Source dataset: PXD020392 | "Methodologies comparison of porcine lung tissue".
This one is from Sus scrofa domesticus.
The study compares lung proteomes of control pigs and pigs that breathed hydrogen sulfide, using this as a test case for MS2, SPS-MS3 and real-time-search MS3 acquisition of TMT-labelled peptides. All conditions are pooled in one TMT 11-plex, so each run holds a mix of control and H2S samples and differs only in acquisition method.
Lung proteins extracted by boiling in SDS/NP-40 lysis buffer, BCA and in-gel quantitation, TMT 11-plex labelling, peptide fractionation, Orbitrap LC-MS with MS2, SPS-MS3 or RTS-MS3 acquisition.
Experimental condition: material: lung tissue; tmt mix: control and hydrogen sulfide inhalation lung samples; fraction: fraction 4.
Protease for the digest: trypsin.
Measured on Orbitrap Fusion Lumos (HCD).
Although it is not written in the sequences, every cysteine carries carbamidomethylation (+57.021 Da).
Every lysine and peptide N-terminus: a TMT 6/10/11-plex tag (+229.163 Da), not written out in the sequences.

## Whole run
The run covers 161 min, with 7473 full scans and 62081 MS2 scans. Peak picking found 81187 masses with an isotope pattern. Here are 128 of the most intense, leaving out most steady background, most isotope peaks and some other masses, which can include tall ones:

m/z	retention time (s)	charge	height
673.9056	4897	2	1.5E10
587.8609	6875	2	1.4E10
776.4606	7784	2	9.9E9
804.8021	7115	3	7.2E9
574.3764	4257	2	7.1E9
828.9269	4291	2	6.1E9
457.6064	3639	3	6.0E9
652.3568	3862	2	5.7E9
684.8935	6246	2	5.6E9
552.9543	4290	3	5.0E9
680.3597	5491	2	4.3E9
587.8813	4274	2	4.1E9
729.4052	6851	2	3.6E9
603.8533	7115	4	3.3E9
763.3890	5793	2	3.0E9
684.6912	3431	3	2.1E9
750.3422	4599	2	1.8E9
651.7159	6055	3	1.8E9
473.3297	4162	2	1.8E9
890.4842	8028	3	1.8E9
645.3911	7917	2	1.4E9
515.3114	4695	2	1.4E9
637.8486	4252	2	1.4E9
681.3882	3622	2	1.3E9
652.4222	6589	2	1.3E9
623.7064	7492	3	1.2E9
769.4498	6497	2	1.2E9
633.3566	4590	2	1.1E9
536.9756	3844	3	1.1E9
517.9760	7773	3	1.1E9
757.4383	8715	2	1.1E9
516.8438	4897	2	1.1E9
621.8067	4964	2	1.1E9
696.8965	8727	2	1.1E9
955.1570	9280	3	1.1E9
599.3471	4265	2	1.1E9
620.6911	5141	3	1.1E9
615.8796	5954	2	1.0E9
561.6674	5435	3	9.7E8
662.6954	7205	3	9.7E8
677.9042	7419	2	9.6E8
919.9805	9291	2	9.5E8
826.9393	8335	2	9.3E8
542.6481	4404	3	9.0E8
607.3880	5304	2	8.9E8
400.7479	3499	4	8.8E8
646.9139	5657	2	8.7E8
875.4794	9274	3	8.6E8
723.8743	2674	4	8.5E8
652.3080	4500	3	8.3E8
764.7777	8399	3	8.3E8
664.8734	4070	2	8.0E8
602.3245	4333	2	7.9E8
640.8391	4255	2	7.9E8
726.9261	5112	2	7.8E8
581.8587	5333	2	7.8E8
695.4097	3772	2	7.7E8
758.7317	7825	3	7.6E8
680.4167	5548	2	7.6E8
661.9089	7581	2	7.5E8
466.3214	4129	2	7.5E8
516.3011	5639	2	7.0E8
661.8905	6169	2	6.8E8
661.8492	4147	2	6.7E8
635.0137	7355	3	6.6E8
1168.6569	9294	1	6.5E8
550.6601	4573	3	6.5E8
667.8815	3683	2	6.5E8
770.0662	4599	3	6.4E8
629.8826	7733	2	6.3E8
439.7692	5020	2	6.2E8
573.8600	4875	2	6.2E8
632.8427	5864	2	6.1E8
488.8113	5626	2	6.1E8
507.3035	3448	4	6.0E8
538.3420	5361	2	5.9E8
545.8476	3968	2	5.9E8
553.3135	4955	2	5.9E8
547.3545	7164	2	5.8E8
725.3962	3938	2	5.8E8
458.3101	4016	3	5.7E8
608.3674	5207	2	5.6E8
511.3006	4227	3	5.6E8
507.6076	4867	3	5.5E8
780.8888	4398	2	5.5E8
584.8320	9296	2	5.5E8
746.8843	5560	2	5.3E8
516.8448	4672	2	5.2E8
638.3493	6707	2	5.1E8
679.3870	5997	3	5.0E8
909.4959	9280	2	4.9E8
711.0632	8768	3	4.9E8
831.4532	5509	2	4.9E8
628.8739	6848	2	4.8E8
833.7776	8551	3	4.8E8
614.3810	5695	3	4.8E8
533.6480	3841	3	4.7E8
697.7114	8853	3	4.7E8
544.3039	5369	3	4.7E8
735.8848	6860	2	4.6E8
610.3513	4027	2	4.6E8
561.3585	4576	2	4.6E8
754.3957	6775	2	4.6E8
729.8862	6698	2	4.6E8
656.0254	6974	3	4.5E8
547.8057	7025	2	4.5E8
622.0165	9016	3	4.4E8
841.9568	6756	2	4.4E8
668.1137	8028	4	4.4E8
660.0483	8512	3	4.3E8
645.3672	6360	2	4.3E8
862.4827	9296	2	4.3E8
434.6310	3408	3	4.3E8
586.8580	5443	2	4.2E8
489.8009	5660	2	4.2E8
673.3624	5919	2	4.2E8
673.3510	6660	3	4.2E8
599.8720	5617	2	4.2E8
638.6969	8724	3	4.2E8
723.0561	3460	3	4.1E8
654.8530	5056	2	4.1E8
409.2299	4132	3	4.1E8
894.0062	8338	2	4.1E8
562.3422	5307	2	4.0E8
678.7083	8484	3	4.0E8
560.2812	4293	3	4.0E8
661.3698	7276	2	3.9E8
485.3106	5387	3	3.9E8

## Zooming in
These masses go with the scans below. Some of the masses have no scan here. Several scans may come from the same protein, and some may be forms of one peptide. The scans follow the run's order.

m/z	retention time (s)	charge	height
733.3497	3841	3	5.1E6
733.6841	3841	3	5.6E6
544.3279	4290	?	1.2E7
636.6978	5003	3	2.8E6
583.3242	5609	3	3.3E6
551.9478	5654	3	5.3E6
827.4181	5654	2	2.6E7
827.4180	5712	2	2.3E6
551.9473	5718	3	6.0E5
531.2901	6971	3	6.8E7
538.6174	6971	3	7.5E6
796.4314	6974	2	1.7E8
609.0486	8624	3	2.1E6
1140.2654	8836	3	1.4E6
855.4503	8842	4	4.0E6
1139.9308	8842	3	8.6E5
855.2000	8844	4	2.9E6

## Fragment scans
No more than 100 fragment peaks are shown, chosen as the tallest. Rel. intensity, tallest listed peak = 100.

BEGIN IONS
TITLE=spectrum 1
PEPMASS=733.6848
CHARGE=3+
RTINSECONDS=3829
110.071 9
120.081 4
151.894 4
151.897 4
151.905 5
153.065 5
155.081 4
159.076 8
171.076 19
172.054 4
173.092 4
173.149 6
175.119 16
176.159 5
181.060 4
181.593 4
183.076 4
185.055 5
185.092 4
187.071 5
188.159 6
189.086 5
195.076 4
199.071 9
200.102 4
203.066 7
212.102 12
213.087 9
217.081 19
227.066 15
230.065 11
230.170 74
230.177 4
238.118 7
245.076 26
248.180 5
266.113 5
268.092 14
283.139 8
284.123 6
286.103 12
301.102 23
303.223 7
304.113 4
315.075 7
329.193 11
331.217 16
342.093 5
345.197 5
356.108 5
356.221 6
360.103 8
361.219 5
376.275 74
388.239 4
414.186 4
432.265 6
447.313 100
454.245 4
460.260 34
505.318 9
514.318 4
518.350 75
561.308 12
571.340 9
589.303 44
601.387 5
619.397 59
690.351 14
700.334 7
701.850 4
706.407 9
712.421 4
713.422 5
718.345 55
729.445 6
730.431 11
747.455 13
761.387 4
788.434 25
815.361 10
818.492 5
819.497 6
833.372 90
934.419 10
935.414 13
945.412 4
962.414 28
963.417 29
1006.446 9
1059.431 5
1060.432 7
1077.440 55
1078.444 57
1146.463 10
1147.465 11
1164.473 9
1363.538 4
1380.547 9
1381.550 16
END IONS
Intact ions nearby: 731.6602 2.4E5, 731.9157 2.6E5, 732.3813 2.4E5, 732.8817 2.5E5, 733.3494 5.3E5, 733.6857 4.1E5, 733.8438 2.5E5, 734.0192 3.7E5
Fragment ions: 376.275 [y1+], 447.313 [y2+], 518.350 [y3+], 619.397 [y4+], 747.455 [y5+], 818.492 [y6+], 561.308 [y9++], 934.419 [y15++], 331.217 [b1+], 460.260 [b2+], 589.303 [b3+], 718.345 [b4+], 833.372 [b5+], 962.414 [b6+], 1077.440 [b7+], 1164.473 [b8+], 1380.547 [b10+], 601.387 [y4-H2O+], 729.445 [y5-H2O+], 730.431 [y5-NH3+], 700.334 [b4-H2O+], 815.361 [b5-H2O+], 1059.431 [b7-H2O+], 1146.463 [b8-H2O+], 303.223 [a1+], 432.265 [a2+], 690.351 [a4+], 155.081 [int TA-H2O], 159.076 [int DA-CO], 171.076 [int ST-H2O], 173.092 [int TA], 185.055 [int DS-H2O], 187.071 [int DA], 189.086 [int ST], 199.071 [int TD-H2O], 200.102 [int AQ], 203.066 [int DS], 217.081 [int TD], 227.066 [int ED-H2O], 245.076 [int ED], 286.103 [int DST-H2O], 304.113 [int DST], 342.093 [int DED-H2O], 360.103 [int DED], 230.170 [tag ion], 819.497 [y6+ iso1], 963.417 [b6+ iso1], 1060.432 [b7-H2O+ iso1], 1078.444 [b7+ iso1], 1147.465 [b8-H2O+ iso1], 1381.550 [b10+ iso1]
What it could be:
1. TEEEDEDSTDAQTAAK at M+1: 99%
Protein: Regulator of G protein signaling 10 (RGS10, A0A8D0LEN3)

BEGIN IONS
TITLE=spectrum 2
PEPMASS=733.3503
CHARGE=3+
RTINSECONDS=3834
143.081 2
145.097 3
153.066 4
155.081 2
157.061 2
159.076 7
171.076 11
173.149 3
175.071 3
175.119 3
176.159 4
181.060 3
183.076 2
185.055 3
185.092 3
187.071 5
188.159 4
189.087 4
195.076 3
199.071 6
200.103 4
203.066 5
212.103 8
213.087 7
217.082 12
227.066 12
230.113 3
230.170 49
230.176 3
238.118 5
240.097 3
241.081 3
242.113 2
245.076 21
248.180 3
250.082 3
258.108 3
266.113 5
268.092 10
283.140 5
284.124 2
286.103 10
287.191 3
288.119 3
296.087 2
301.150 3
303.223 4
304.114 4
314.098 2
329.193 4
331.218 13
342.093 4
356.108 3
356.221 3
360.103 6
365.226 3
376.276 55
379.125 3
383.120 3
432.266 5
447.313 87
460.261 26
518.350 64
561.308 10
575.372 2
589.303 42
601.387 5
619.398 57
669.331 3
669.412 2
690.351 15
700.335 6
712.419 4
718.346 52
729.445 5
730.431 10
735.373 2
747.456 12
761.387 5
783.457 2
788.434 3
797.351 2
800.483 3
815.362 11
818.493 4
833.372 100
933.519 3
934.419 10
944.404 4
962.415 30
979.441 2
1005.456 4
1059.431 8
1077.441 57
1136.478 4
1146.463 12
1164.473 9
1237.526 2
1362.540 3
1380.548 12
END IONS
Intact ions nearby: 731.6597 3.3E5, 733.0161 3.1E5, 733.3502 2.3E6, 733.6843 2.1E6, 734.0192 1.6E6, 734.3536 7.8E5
Fragment ions: 376.276 [y1+], 447.313 [y2+], 518.350 [y3+], 619.398 [y4+], 747.456 [y5+], 818.493 [y6+], 933.519 [y7+], 561.308 [y9++], 934.419 [y15++], 331.218 [b1+], 460.261 [b2+], 589.303 [b3+], 718.346 [b4+], 833.372 [b5+], 962.415 [b6+], 1077.441 [b7+], 1164.473 [b8+], 1380.548 [b10+], 601.387 [y4-H2O+], 729.445 [y5-H2O+], 730.431 [y5-NH3+], 365.226 [y5-H2O++], 800.483 [y6-H2O+], 700.335 [b4-H2O+], 815.362 [b5-H2O+], 944.404 [b6-H2O+], 1059.431 [b7-H2O+], 1146.463 [b8-H2O+], 1362.540 [b10-H2O+], 303.223 [a1+], 432.266 [a2+], 690.351 [a4+], 1136.478 [a8+], 143.081 [int AA], 159.076 [int DA-CO], 171.076 [int ST-H2O], 175.071 [int DS-CO], 185.055 [int DS-H2O], 187.071 [int DA], 189.087 [int ST], 199.071 [int TD-H2O], 200.103 [int AQ], 203.066 [int DS], 212.103 [int QT-H2O], 217.082 [int TD], 227.066 [int ED-H2O], 230.113 [int QT], 245.076 [int ED], 283.140 [int AQT-H2O], 286.103 [int DST-H2O], 288.119 [int TDA], 301.150 [int AQT], 304.114 [int DST], 342.093 [int DED-H2O], 360.103 [int DED], 230.170 [tag ion]
What it could be:
1. TEEEDEDSTDAQTAAK: 99%
Protein: Regulator of G protein signaling 10 (RGS10, A0A8D0LEN3)

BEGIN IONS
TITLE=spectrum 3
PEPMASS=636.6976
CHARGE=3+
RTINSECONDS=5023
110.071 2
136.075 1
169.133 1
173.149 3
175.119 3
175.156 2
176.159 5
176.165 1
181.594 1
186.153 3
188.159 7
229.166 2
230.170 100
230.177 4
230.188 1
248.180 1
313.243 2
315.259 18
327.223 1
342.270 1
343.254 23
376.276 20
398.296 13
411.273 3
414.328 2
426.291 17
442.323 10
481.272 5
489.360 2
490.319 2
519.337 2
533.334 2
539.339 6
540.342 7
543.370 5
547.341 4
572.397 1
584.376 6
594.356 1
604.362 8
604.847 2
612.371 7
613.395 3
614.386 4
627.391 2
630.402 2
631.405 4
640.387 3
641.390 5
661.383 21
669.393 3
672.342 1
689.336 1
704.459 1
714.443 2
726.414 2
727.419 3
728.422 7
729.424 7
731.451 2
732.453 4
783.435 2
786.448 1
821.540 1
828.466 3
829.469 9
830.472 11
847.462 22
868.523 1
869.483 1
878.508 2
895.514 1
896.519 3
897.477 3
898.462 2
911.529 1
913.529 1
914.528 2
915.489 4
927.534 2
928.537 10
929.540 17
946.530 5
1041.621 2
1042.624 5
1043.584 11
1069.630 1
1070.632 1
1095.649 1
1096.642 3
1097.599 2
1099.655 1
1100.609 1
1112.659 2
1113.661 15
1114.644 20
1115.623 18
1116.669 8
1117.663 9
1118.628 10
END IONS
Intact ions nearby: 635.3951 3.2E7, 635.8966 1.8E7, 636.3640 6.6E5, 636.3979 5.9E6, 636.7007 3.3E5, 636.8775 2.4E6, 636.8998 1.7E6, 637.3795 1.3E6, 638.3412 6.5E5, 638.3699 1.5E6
Fragment ions: no ion series assigned
What it could be: no confident match
Part of the spectrum fits: PVWGGGNK (2+, m/z 636.88): 376.276 [y1+], 426.291 [b2+], 490.319 [y2+], 547.341 [y3+], 604.362 [y4+], 612.371 [b3+], 661.383 [y5+], 669.393 [b4+], 726.414 [b5+], 783.435 [b6+], 847.462 [y6+], 897.477 [b7+], 946.530 [y7+]

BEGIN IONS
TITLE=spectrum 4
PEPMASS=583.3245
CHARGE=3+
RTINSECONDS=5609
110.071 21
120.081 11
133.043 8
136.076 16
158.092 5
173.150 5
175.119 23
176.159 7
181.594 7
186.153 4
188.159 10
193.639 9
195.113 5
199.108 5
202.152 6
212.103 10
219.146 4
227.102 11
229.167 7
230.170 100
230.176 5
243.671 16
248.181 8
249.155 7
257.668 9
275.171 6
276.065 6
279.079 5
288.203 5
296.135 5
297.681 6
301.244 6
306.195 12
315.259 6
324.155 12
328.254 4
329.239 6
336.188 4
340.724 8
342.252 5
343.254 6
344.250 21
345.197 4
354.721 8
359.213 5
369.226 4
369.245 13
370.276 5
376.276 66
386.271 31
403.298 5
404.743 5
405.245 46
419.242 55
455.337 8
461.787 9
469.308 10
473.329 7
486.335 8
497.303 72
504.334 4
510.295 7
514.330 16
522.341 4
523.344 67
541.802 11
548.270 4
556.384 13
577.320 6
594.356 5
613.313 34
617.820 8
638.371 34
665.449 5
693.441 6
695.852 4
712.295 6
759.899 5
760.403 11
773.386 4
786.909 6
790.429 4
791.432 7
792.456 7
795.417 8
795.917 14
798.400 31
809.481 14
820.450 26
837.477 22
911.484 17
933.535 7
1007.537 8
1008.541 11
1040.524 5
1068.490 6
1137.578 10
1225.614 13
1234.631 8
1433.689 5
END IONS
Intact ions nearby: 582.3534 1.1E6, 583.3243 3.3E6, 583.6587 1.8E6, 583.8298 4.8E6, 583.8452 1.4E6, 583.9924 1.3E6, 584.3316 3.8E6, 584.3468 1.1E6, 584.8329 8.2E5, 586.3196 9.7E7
Fragment ions: 376.276 [y1+], 523.344 [y2+], 638.371 [y3+], 798.400 [y4+], 911.484 [y5+], 1040.524 [y6+], 1137.578 [y7+], 1234.631 [y8+], 617.820 [y8++], 386.271 [b1+], 193.639 [b1++], 514.330 [b2+], 257.668 [b2++], 306.195 [b3++], 354.721 [b4++], 837.477 [b5+], 419.242 [b5++], 1225.614 [b8+], 613.313 [b8++], 497.303 [b2-NH3+], 249.155 [b2-NH3++], 594.356 [b3-NH3+], 297.681 [b3-NH3++], 820.450 [b5-NH3+], 933.535 [b6-NH3+], 486.335 [a2+], 809.481 [a5+], 577.320 [precursor-H2O+++], 195.113 [int PP], 199.108 [int PE-CO], 227.102 [int PE], 276.065 [int CD], 324.155 [int PPE], 712.295 [int PPELCD], 120.081 [imm. F], 133.043 [imm. C(cam)], 230.170 [tag ion]
What it could be:
1. RQPPELCDFK: 99%
Protein: Protegrin-2 (NPG2, P32195) (or a close relative)

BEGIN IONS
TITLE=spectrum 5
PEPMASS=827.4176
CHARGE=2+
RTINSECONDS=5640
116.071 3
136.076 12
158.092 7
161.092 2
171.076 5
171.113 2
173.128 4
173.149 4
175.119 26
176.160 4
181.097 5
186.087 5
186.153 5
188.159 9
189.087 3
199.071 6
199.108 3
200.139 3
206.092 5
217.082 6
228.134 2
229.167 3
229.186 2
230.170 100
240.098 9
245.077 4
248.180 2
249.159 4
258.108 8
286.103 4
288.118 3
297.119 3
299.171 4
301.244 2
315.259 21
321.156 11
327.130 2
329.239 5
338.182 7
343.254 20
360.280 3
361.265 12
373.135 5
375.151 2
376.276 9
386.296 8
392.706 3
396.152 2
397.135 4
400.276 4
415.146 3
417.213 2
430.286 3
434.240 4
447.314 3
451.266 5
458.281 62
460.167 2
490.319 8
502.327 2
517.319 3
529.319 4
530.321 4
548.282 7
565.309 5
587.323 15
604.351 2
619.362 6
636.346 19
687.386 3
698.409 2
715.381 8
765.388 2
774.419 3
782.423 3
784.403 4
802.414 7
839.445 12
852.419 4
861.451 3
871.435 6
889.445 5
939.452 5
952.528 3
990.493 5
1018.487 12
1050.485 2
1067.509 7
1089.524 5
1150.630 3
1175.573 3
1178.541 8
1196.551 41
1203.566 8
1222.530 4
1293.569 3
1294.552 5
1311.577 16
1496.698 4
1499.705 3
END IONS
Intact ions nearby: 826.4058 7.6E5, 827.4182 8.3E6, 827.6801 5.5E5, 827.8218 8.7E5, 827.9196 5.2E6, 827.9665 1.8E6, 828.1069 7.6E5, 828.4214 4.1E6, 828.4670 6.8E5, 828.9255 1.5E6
Fragment ions: 175.119 [y1+], 338.182 [y2+], 451.266 [y3+], 565.309 [y4+], 636.346 [y5+], 765.388 [y6+], 852.419 [y7+], 939.452 [y8+], 1067.509 [y9+], 1196.551 [y10+], 1311.577 [y11+], 343.254 [b1+], 458.281 [b2+], 587.323 [b3+], 715.381 [b4+], 802.414 [b5+], 889.445 [b6+], 1018.487 [b7+], 1089.524 [b8+], 1203.566 [b9+], 158.092 [y1-NH3+], 321.156 [y2-NH3+], 434.240 [y3-NH3+], 548.282 [y4-NH3+], 1050.485 [y9-NH3+], 1178.541 [y10-H2O+], 1293.569 [y11-H2O+], 1294.552 [y11-NH3+], 784.403 [b5-H2O+], 871.435 [b6-H2O+], 315.259 [a1+], 430.286 [a2+], 687.386 [a4+], 774.419 [a5+], 861.451 [a6+], 990.493 [a7+], 1175.573 [a9+], 186.087 [int AN], 189.087 [int SE-CO], 199.071 [int SE-H2O], 200.139 [int NL-CO], 217.082 [int SE], 228.134 [int NL], 240.098 [int EQ-H2O], 245.077 [int N(+0.98)E], 258.108 [int EQ], 288.118 [int SEA], 299.171 [int ANL], 373.135 [int N(+0.98)EQ], 375.151 [int SSEA], 460.167 [int N(+0.98)EQS], 136.076 [imm. Y], 230.170 [tag ion]
What it could be:
1. LN(+0.98)EQSSEANLYR: 99%
Protein: Protegrin-2 (NPG2, P32195) (or a close relative)

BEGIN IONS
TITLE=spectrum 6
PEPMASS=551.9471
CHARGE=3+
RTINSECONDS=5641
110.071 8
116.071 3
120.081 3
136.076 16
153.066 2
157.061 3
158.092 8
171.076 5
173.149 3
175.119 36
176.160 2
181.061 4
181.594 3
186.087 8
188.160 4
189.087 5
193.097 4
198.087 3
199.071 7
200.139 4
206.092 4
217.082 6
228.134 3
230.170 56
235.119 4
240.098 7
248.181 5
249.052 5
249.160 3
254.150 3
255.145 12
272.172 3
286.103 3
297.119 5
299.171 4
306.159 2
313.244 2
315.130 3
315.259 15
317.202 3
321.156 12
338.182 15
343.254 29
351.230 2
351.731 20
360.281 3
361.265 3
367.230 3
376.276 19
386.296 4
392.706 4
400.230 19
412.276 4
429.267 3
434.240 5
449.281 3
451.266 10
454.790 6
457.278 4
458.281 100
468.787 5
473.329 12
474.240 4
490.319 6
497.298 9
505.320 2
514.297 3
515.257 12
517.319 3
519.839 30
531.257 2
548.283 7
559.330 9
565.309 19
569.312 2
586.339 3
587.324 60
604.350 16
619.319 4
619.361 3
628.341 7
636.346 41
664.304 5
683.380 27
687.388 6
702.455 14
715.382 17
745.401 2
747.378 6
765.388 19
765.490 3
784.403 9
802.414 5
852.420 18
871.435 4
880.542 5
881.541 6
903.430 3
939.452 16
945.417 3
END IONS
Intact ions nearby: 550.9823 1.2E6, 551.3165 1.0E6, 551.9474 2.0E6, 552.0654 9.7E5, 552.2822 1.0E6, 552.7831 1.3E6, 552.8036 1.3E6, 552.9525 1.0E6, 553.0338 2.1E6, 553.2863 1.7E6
The same neutral mass as scan 5, in a different charge state and at about the same time. Recurring here: scan 5's y1+, y2+, y3+, y4+, y5+, y6+, y7+ and y8+.
Fragment ions: 175.119 [y1+], 338.182 [y2+], 451.266 [y3+], 565.309 [y4+], 636.346 [y5+], 765.388 [y6+], 852.420 [y7+], 939.452 [y8+], 343.254 [b1+], 458.281 [b2+], 587.324 [b3+], 715.382 [b4+], 802.414 [b5+], 158.092 [y1-NH3+], 321.156 [y2-NH3+], 434.240 [y3-NH3+], 548.283 [y4-NH3+], 619.319 [y5-NH3+], 747.378 [y6-H2O+], 569.312 [b3-H2O+], 784.403 [b5-H2O+], 871.435 [b6-H2O+], 315.259 [a1+], 559.330 [a3+], 687.388 [a4+], 186.087 [int AN], 189.087 [int SE-CO], 199.071 [int SE-H2O], 200.139 [int NL-CO], 217.082 [int SE], 228.134 [int NL], 297.119 [int EAN-H2O], 299.171 [int ANL], 315.130 [int EAN], 136.076 [imm. Y], 230.170 [tag ion]
What it could be:
1. LN(+0.98)EQSSEANLYR: 99%
Protein: Protegrin-2 (NPG2, P32195) (or a close relative)

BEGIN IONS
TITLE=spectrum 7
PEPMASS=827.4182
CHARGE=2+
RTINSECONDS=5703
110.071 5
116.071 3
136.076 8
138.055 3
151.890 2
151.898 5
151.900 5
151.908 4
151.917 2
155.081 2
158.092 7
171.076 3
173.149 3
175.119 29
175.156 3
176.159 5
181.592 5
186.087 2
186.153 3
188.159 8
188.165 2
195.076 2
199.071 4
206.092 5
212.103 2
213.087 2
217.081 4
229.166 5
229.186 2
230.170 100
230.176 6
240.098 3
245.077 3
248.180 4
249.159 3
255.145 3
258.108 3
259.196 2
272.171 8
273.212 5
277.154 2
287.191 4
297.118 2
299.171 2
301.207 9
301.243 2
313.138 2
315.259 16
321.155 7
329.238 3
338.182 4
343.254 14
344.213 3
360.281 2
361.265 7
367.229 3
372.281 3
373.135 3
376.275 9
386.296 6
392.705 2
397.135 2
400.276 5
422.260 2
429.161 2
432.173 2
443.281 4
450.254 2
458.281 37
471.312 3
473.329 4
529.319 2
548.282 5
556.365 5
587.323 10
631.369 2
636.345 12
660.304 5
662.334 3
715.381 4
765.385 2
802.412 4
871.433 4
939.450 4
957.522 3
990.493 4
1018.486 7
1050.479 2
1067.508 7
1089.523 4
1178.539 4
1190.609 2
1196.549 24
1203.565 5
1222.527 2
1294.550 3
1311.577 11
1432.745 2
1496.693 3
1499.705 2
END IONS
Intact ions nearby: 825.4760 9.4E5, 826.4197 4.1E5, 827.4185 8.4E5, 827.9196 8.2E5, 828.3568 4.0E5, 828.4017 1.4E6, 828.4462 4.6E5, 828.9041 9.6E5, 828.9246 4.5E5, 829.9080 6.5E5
The same precursor as scan 5. Shared peaks include scan 5's y1+, y2+, y5+, y6+, y8+, y9+, y10+ and y11+.
Fragment ions: 175.119 [y1+], 338.182 [y2+], 636.345 [y5+], 765.385 [y6+], 939.450 [y8+], 1067.508 [y9+], 1196.549 [y10+], 1311.577 [y11+], 343.254 [b1+], 458.281 [b2+], 587.323 [b3+], 715.381 [b4+], 802.412 [b5+], 1018.486 [b7+], 1089.523 [b8+], 1203.565 [b9+], 158.092 [y1-NH3+], 321.155 [y2-NH3+], 548.282 [y4-NH3+], 1050.479 [y9-NH3+], 1178.539 [y10-H2O+], 1294.550 [y11-NH3+], 871.433 [b6-H2O+], 315.259 [a1+], 990.493 [a7+], 299.171 [int ANL], 373.135 [int N(+0.98)EQ], 432.173 [int EQSS], 136.076 [imm. Y], 230.170 [tag ion]
What it could be:
1. LN(+0.98)EQSSEANLYR: 99%
Protein: Protegrin-2 (NPG2, P32195) (or a close relative)

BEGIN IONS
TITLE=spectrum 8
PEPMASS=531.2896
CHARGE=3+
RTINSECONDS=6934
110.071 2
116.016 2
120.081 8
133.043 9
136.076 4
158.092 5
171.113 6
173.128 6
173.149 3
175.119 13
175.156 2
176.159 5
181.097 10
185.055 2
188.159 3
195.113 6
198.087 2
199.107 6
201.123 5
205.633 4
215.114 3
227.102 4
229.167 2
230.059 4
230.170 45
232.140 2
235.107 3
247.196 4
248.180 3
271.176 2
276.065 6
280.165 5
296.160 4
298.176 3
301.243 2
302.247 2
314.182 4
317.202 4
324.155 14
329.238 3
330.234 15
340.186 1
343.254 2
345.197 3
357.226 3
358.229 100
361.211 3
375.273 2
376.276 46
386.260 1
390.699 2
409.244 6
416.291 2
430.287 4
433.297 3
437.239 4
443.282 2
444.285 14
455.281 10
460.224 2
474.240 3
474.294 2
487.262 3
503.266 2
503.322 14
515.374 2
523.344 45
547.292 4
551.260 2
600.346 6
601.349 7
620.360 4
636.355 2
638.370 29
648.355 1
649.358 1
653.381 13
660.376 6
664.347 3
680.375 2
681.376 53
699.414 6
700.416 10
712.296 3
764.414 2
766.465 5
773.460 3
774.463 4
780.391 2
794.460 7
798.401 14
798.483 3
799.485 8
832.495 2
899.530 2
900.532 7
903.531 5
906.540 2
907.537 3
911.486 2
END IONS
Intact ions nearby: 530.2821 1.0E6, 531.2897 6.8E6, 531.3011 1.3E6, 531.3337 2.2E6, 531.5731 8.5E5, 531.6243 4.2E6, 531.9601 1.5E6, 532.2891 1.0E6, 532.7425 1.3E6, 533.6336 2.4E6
Relative to scan 4, the neutral mass is about 156.10 Da lighter. Recurring here: scan 4's y1+, y2+, y3+, y4+ and y5+. Shifted by that mass: scan 4's b2+ to 358.229 (b1+ here), b5+ to 681.376 (b4+ here).
Fragment ions: 376.276 [y1+], 523.344 [y2+], 638.370 [y3+], 798.401 [y4+], 911.486 [y5+], 358.229 [b1+], 455.281 [b2+], 681.376 [b4+], 794.460 [b5+], 620.360 [y3-H2O+], 780.391 [y4-H2O+], 390.699 [y4-H2O++], 664.347 [b4-NH3+], 330.234 [a1+], 653.381 [a4+], 766.465 [a5+], 195.113 [int PP], 199.107 [int PE-CO], 227.102 [int PE], 276.065 [int CD], 324.155 [int PPE], 340.186 [int PEL], 437.239 [int PPEL], 712.296 [int PPELCD], 120.081 [imm. F], 133.043 [imm. C(cam)], 230.170 [tag ion]
What it could be:
1. QPPELCDFK: 99%
Protein: Protegrin-2 (NPG2, P32195) (or a close relative)

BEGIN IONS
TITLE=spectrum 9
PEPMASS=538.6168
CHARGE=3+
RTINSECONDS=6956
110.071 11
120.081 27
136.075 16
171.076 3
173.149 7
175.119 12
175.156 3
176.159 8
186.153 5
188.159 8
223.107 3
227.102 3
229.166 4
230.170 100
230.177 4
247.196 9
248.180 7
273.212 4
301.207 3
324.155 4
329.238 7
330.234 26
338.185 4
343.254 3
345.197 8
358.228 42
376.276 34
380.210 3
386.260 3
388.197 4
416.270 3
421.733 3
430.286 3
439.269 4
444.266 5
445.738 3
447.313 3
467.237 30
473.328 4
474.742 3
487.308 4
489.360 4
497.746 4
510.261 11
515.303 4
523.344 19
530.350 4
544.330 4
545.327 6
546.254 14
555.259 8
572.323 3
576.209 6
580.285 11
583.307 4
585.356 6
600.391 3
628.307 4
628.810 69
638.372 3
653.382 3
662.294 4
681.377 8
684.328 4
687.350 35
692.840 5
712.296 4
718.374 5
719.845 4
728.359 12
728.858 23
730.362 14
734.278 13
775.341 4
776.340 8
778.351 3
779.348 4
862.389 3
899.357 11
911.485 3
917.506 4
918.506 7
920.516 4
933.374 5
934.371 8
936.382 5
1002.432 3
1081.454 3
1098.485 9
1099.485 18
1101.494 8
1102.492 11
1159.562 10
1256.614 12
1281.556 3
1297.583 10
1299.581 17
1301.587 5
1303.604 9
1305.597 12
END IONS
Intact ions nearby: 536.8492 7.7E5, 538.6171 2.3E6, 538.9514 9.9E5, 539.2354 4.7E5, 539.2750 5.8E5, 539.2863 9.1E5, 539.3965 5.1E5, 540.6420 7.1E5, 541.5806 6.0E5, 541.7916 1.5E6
Compared with scan 8, this peptide measures about 21.98 Da heavier. The peaks in common include that scan's b1+, b4+, y1+ and y2+.
Fragment ions: 376.276 [y1+], 523.344 [y2+], 467.237 [y5++], 1159.562 [y7+], 580.285 [y7++], 1256.614 [y8+], 628.810 [y8++], 358.228 [b1+], 681.377 [b4+], 330.234 [a1+], 653.382 [a4+], 324.155 [int PPE], 734.278 [int PPELCD(+21.98)], 120.081 [imm. F], 230.170 [tag ion]
What it could be:
1. QPPELCDFK, carrying a sodium ion in place of a proton (+21.982 Da) at an undetermined site: 90%
Protein: Protegrin-2 (NPG2, P32195) (or a close relative)

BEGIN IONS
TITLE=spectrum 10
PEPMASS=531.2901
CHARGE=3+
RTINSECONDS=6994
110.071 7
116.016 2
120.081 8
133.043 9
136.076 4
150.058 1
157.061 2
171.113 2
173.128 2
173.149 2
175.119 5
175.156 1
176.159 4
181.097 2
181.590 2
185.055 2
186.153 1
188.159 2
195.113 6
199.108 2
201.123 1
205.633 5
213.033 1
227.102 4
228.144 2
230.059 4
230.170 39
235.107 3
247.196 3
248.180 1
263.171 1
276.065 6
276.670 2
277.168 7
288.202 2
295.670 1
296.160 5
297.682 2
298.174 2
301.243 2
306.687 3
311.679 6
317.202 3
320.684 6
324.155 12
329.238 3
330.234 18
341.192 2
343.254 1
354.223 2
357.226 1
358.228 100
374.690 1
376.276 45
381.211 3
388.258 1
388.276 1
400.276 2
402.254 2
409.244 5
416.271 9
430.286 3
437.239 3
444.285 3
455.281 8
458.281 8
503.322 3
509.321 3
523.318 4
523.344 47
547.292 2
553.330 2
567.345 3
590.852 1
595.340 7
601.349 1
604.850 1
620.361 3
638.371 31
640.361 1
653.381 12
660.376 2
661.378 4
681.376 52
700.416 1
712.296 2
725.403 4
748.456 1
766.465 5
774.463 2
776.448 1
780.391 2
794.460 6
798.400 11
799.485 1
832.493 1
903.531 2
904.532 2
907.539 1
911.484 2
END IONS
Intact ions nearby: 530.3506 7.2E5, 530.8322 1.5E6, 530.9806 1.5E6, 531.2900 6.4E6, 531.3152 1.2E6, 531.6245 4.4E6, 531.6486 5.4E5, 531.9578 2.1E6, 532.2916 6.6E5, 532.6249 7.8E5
Same precursor as scan 8. Recurring here: that scan's b2+, b4+, b5+, y1+, y2+, y3+, y4+ and y5+.
Fragment ions: 376.276 [y1+], 523.344 [y2+], 638.371 [y3+], 798.400 [y4+], 911.484 [y5+], 358.228 [b1+], 455.281 [b2+], 681.376 [b4+], 794.460 [b5+], 620.361 [y3-H2O+], 780.391 [y4-H2O+], 776.448 [b5-H2O+], 330.234 [a1+], 653.381 [a4+], 766.465 [a5+], 195.113 [int PP], 199.108 [int PE-CO], 227.102 [int PE], 276.065 [int CD], 324.155 [int PPE], 437.239 [int PPEL], 712.296 [int PPELCD], 120.081 [imm. F], 133.043 [imm. C(cam)], 230.170 [tag ion]
What it could be:
1. QPPELCDFK: 99%
Protein: Protegrin-2 (NPG2, P32195) (or a close relative)

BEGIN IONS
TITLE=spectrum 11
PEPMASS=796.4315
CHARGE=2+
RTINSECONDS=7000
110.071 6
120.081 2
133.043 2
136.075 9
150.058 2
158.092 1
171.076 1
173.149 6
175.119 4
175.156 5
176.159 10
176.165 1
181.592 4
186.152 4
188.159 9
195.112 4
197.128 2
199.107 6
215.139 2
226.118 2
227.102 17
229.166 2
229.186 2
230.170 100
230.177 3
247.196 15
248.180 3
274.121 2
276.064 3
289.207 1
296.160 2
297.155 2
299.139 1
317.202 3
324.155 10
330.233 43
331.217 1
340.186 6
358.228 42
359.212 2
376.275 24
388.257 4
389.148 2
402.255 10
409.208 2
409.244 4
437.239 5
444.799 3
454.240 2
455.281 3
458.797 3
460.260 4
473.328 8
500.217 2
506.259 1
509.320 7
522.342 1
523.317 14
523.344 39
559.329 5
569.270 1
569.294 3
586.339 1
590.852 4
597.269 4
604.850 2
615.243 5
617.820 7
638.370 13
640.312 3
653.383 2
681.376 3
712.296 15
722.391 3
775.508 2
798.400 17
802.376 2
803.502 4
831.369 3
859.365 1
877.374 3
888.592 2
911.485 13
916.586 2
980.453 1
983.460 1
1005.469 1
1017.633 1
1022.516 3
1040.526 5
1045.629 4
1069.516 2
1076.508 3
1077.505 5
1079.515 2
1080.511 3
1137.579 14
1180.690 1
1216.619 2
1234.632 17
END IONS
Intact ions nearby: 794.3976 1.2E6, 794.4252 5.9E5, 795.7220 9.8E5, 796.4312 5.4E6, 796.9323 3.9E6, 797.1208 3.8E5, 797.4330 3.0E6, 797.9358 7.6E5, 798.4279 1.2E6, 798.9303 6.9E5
Same neutral mass as scan 10, in a different charge state and at about the same time. Shared peaks include that scan's b1+, b2+, b4+, y1+, y2+, y3+, y4+ and y5+.
Fragment ions: 376.275 [y1+], 523.344 [y2+], 638.370 [y3+], 798.400 [y4+], 911.485 [y5+], 1040.526 [y6+], 1137.579 [y7+], 569.294 [y7++], 1234.632 [y8+], 617.820 [y8++], 358.228 [b1+], 455.281 [b2+], 681.376 [b4+], 1069.516 [b7+], 1022.516 [y6-H2O+], 1216.619 [y8-H2O+], 330.233 [a1+], 653.383 [a4+], 324.155 [int PPE], 340.186 [int PEL], 389.148 [int LCD], 437.239 [int PPEL], 500.217 [int PELC], 597.269 [int PPELC], 615.243 [int PELCD], 712.296 [int PPELCD], 120.081 [imm. F], 133.043 [imm. C(cam)], 230.170 [tag ion]
What it could be:
1. QPPELCDFK: 99%
Protein: Protegrin-2 (NPG2, P32195) (or a close relative)

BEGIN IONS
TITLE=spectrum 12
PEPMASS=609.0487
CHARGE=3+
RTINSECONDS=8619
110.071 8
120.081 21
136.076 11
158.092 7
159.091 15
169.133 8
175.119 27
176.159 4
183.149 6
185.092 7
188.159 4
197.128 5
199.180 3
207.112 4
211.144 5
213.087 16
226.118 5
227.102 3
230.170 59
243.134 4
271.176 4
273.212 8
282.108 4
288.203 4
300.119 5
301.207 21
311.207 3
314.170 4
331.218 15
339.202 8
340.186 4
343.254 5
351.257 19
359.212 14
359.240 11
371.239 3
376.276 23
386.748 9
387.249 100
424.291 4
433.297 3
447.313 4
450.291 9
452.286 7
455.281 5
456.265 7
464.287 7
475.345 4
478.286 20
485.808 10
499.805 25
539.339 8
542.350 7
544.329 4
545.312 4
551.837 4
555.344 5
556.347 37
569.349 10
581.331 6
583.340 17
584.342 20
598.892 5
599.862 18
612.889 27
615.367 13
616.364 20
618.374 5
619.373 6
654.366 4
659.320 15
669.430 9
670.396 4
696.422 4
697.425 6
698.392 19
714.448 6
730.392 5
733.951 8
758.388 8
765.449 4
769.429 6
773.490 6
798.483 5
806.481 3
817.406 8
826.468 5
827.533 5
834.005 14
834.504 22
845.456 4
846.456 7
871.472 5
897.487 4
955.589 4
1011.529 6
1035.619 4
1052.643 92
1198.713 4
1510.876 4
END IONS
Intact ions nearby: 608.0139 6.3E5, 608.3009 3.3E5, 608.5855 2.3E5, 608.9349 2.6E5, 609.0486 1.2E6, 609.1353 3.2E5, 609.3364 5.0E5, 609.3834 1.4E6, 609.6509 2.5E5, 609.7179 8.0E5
Fragment ions: 175.119 [y1+], 288.203 [y2+], 359.240 [y3+], 714.448 [y6+], 827.533 [y7+], 955.589 [y9+], 1052.643 [y10+], 584.342 [y11++], 301.207 [b1+], 773.490 [b3+], 387.249 [b3++], 464.287 [b5++], 499.805 [b6++], 556.347 [b7++], 612.889 [b8++], 669.430 [b9++], 733.951 [b10++], 158.092 [y1-NH3+], 271.176 [y2-NH3+], 697.425 [y6-NH3+], 1035.619 [y10-NH3+], 455.281 [b5-H2O++], 273.212 [a1+], 226.118 [int PGA], 314.170 [int LEA], 339.202 [int PGAL], 452.286 [int PGALL], 230.170 [tag ion]
What it could be:
1. AKDPGALLLEALR: 99%
Protein: GH3 domain-containing protein (GHDC, A0A8D0NCM2)

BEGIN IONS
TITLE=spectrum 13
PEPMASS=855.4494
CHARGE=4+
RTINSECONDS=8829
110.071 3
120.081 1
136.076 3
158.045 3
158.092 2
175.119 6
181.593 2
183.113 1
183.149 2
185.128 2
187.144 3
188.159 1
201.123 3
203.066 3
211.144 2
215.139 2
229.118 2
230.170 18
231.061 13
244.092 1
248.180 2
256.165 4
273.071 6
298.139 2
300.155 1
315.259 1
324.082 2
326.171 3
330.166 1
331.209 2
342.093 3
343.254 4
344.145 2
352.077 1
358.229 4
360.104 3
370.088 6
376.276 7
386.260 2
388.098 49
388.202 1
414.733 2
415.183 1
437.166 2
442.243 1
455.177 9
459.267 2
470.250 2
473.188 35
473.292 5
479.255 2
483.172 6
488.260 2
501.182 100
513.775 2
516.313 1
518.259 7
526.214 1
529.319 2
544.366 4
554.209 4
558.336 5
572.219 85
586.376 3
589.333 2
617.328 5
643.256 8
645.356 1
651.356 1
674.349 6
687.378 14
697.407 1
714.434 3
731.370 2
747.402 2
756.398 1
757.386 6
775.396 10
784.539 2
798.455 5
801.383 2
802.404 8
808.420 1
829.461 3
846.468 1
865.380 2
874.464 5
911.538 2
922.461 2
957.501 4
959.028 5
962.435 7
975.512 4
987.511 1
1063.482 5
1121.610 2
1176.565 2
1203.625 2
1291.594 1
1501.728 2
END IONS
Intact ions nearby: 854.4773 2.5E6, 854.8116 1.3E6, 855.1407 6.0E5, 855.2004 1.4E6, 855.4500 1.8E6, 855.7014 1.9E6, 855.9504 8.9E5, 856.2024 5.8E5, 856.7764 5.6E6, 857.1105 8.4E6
Fragment ions: 175.119 [y1+], 331.209 [y3+], 459.267 [y4+], 558.336 [y5+], 687.378 [y6+], 802.404 [y7+], 962.435 [y8+], 1063.482 [y9+], 1176.565 [y10+], 1291.594 [y11+], 1501.728 [y13+], 987.511 [y15++], 358.229 [b1+], 518.259 [b2+], 617.328 [b3+], 674.349 [b4+], 775.396 [b5+], 874.464 [b6+], 975.512 [b7+], 1203.625 [b9+], 959.028 [b13++], 1121.610 [b16++], 158.092 [y1-NH3+], 442.243 [y4-NH3+], 757.386 [b5-H2O+], 957.501 [b7-H2O+], 589.333 [a3+], 747.402 [a5+], 846.468 [a6+], 326.171 [int DPL], 330.166 [int TLD], 344.145 [int N(+0.98)EV], 586.376 [int IKD], 714.434 [int DQIK], 230.170 [tag ion]
What it could be:
1. QCVGTVTLDQIKDPLDITCN(+0.98)EVQGVR at M+1: 90%
Protein: Protegrin-2 (NPG2, P32195) (or a close relative)

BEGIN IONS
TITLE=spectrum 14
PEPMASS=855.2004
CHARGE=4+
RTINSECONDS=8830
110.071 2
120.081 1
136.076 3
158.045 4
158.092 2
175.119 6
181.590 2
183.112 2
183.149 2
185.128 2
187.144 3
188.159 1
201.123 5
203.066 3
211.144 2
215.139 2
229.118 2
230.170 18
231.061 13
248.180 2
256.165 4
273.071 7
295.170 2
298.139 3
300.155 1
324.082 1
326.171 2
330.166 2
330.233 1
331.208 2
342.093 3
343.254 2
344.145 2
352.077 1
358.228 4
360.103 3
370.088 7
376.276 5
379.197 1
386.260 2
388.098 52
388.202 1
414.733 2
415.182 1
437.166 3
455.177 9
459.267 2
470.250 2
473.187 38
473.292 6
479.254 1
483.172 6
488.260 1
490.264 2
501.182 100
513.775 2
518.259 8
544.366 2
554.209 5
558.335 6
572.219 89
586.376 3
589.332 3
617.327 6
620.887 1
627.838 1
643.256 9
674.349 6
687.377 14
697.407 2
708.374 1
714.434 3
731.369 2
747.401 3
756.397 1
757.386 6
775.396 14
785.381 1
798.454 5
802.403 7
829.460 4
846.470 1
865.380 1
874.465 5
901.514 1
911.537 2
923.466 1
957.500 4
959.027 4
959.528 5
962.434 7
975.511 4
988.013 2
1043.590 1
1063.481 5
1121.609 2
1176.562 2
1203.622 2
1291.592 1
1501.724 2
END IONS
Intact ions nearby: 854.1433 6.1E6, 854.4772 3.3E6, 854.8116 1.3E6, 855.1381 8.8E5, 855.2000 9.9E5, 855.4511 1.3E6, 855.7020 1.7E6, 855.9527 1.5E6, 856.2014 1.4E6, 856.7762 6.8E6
Fragment ions: 175.119 [y1+], 331.208 [y3+], 459.267 [y4+], 558.335 [y5+], 687.377 [y6+], 802.403 [y7+], 962.434 [y8+], 1063.481 [y9+], 1176.562 [y10+], 1291.592 [y11+], 1501.724 [y13+], 358.228 [b1+], 518.259 [b2+], 617.327 [b3+], 674.349 [b4+], 775.396 [b5+], 874.465 [b6+], 975.511 [b7+], 1203.622 [b9+], 901.514 [b12++], 959.027 [b13++], 1121.609 [b16++], 158.092 [y1-NH3+], 785.381 [y7-NH3+], 757.386 [b5-H2O+], 957.500 [b7-H2O+], 330.233 [a1+], 490.264 [a2+], 589.332 [a3+], 747.401 [a5+], 846.470 [a6+], 326.171 [int DPL], 330.166 [int TLD], 344.145 [int N(+0.98)EV], 586.376 [int IKD], 714.434 [int DQIK], 230.170 [tag ion], 959.528 [b13++ iso1]
What it could be:
1. QCVGTVTLDQIKDPLDITCN(+0.98)EVQGVR: 99%
Protein: Protegrin-2 (NPG2, P32195) (or a close relative)

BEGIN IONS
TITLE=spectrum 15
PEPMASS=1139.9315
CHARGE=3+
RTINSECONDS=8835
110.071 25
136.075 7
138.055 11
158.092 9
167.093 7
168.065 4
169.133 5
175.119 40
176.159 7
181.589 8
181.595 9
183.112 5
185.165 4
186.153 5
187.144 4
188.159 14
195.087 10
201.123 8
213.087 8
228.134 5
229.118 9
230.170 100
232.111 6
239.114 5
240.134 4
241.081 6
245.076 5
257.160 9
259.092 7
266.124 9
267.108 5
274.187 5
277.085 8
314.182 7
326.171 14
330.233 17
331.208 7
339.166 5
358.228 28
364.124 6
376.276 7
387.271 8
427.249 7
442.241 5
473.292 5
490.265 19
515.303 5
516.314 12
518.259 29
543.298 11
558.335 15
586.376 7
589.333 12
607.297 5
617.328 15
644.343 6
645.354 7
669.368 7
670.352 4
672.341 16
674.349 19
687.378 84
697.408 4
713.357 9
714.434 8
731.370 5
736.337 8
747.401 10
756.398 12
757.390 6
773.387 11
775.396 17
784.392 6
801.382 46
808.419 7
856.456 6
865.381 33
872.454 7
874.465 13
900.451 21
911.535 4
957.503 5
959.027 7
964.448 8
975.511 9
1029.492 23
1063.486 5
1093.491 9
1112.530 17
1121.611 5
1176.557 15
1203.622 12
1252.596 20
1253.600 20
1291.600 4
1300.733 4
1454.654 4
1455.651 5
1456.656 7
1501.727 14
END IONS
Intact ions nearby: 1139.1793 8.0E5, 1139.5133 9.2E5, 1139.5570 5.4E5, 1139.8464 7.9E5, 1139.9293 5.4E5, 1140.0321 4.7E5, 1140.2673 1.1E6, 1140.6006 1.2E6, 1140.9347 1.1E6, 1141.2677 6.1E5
The same neutral mass as scan 14, in a different charge state and at about the same time. Recurring here: scan 14's y1+, y3+, y5+, y6+, y9+, y10+, y11+ and y13+.
Fragment ions: 175.119 [y1+], 274.187 [y2+], 331.208 [y3+], 558.335 [y5+], 687.378 [y6+], 1063.486 [y9+], 1176.557 [y10+], 1291.600 [y11+], 1501.727 [y13+], 358.228 [b1+], 518.259 [b2+], 617.328 [b3+], 674.349 [b4+], 775.396 [b5+], 874.465 [b6+], 975.511 [b7+], 1203.622 [b9+], 959.027 [b13++], 1121.611 [b16++], 158.092 [y1-NH3+], 257.160 [y2-NH3+], 314.182 [y3-NH3+], 442.241 [y4-NH3+], 669.368 [y6-H2O+], 670.352 [y6-NH3+], 784.392 [y7-H2O+], 757.390 [b5-H2O+], 856.456 [b6-H2O+], 957.503 [b7-H2O+], 330.233 [a1+], 490.265 [a2+], 589.333 [a3+], 747.401 [a5+], 326.171 [int DPL], 586.376 [int IKD], 714.434 [int DQIK], 230.170 [tag ion]
What it could be:
1. QCVGTVTLDQIKDPLDITCN(+0.98)EVQGVR: 99%
Protein: Protegrin-2 (NPG2, P32195) (or a close relative)

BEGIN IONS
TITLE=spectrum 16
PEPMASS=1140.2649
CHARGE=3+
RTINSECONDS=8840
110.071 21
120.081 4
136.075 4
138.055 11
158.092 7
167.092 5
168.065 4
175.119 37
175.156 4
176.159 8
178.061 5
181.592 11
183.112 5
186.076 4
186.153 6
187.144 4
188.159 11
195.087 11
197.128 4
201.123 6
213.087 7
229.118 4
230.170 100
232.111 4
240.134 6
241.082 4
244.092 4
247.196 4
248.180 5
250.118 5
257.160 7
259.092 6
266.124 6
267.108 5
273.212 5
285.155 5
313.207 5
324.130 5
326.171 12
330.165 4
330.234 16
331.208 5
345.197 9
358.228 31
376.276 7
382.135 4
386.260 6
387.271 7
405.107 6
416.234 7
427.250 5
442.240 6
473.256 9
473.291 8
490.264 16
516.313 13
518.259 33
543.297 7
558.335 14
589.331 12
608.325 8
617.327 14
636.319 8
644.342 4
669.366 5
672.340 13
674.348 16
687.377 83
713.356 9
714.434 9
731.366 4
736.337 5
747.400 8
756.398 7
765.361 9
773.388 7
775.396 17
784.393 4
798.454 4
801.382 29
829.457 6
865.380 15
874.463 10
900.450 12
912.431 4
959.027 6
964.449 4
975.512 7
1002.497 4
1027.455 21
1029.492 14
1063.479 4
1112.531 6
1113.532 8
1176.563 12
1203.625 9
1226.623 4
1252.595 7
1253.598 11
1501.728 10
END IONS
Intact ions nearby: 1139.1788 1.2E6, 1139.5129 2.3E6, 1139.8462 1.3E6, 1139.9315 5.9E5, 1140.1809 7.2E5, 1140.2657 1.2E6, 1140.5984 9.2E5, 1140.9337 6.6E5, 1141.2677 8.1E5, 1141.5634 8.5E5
Fragment ions: 175.119 [y1+], 331.208 [y3+], 558.335 [y5+], 687.377 [y6+], 1063.479 [y9+], 1176.563 [y10+], 1501.728 [y13+], 358.228 [b1+], 518.259 [b2+], 617.327 [b3+], 674.348 [b4+], 775.396 [b5+], 874.463 [b6+], 975.512 [b7+], 1203.625 [b9+], 959.027 [b13++], 158.092 [y1-NH3+], 257.160 [y2-NH3+], 442.240 [y4-NH3+], 669.366 [y6-H2O+], 784.393 [y7-H2O+], 330.234 [a1+], 490.264 [a2+], 589.331 [a3+], 747.400 [a5+], 285.155 [int VQG], 326.171 [int DPL], 330.165 [int TLD], 405.107 [int CN(+0.98)E], 714.434 [int DQIK], 230.170 [tag ion]
What it could be:
1. QCVGTVTLDQIKDPLDITCN(+0.98)EVQGVR at M+1: 90%
Protein: Protegrin-2 (NPG2, P32195) (or a close relative)

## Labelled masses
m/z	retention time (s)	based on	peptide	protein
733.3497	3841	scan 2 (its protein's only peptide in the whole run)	TEEEDEDSTDAQTAAK	RGS10 (rests on one peptide)
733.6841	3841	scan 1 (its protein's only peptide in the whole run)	TEEEDEDSTDAQTAAK at M+1	RGS10 (rests on one peptide)
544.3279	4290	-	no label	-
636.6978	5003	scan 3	no label	-
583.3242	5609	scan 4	RQPPELCDFK	NPG2 (or a close relative)
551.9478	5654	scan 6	LN(+0.98)EQSSEANLYR	NPG2 (or a close relative)
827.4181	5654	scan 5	LN(+0.98)EQSSEANLYR	NPG2 (or a close relative)
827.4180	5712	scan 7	LN(+0.98)EQSSEANLYR	NPG2 (or a close relative)
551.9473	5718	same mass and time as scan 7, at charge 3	LN(+0.98)EQSSEANLYR	NPG2 (or a close relative)
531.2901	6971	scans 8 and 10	QPPELCDFK	NPG2 (or a close relative)
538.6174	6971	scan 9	QPPELCDFK + a sodium ion in place of a proton (+21.982 Da) (site open)	NPG2 (or a close relative)
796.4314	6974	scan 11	QPPELCDFK	NPG2 (or a close relative)
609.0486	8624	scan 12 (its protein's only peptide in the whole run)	AKDPGALLLEALR	GHDC (rests on one peptide)
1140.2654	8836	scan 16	QCVGTVTLDQIKDPLDITCN(+0.98)EVQGVR at M+1	NPG2 (or a close relative)
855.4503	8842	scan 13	QCVGTVTLDQIKDPLDITCN(+0.98)EVQGVR at M+1	NPG2 (or a close relative)
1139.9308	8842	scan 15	QCVGTVTLDQIKDPLDITCN(+0.98)EVQGVR	NPG2 (or a close relative)
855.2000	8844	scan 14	QCVGTVTLDQIKDPLDITCN(+0.98)EVQGVR	NPG2 (or a close relative)

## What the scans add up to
- Scans 4, 5, 6, 7, 8, 9, 10, 11, 13, 14, 15 and 16: 4 peptides of Protegrin-2 (NPG2, P32195). These scans cover residues 45-56, 90-99 and 106-131 of its 147 residues. Each could also come from a close relative.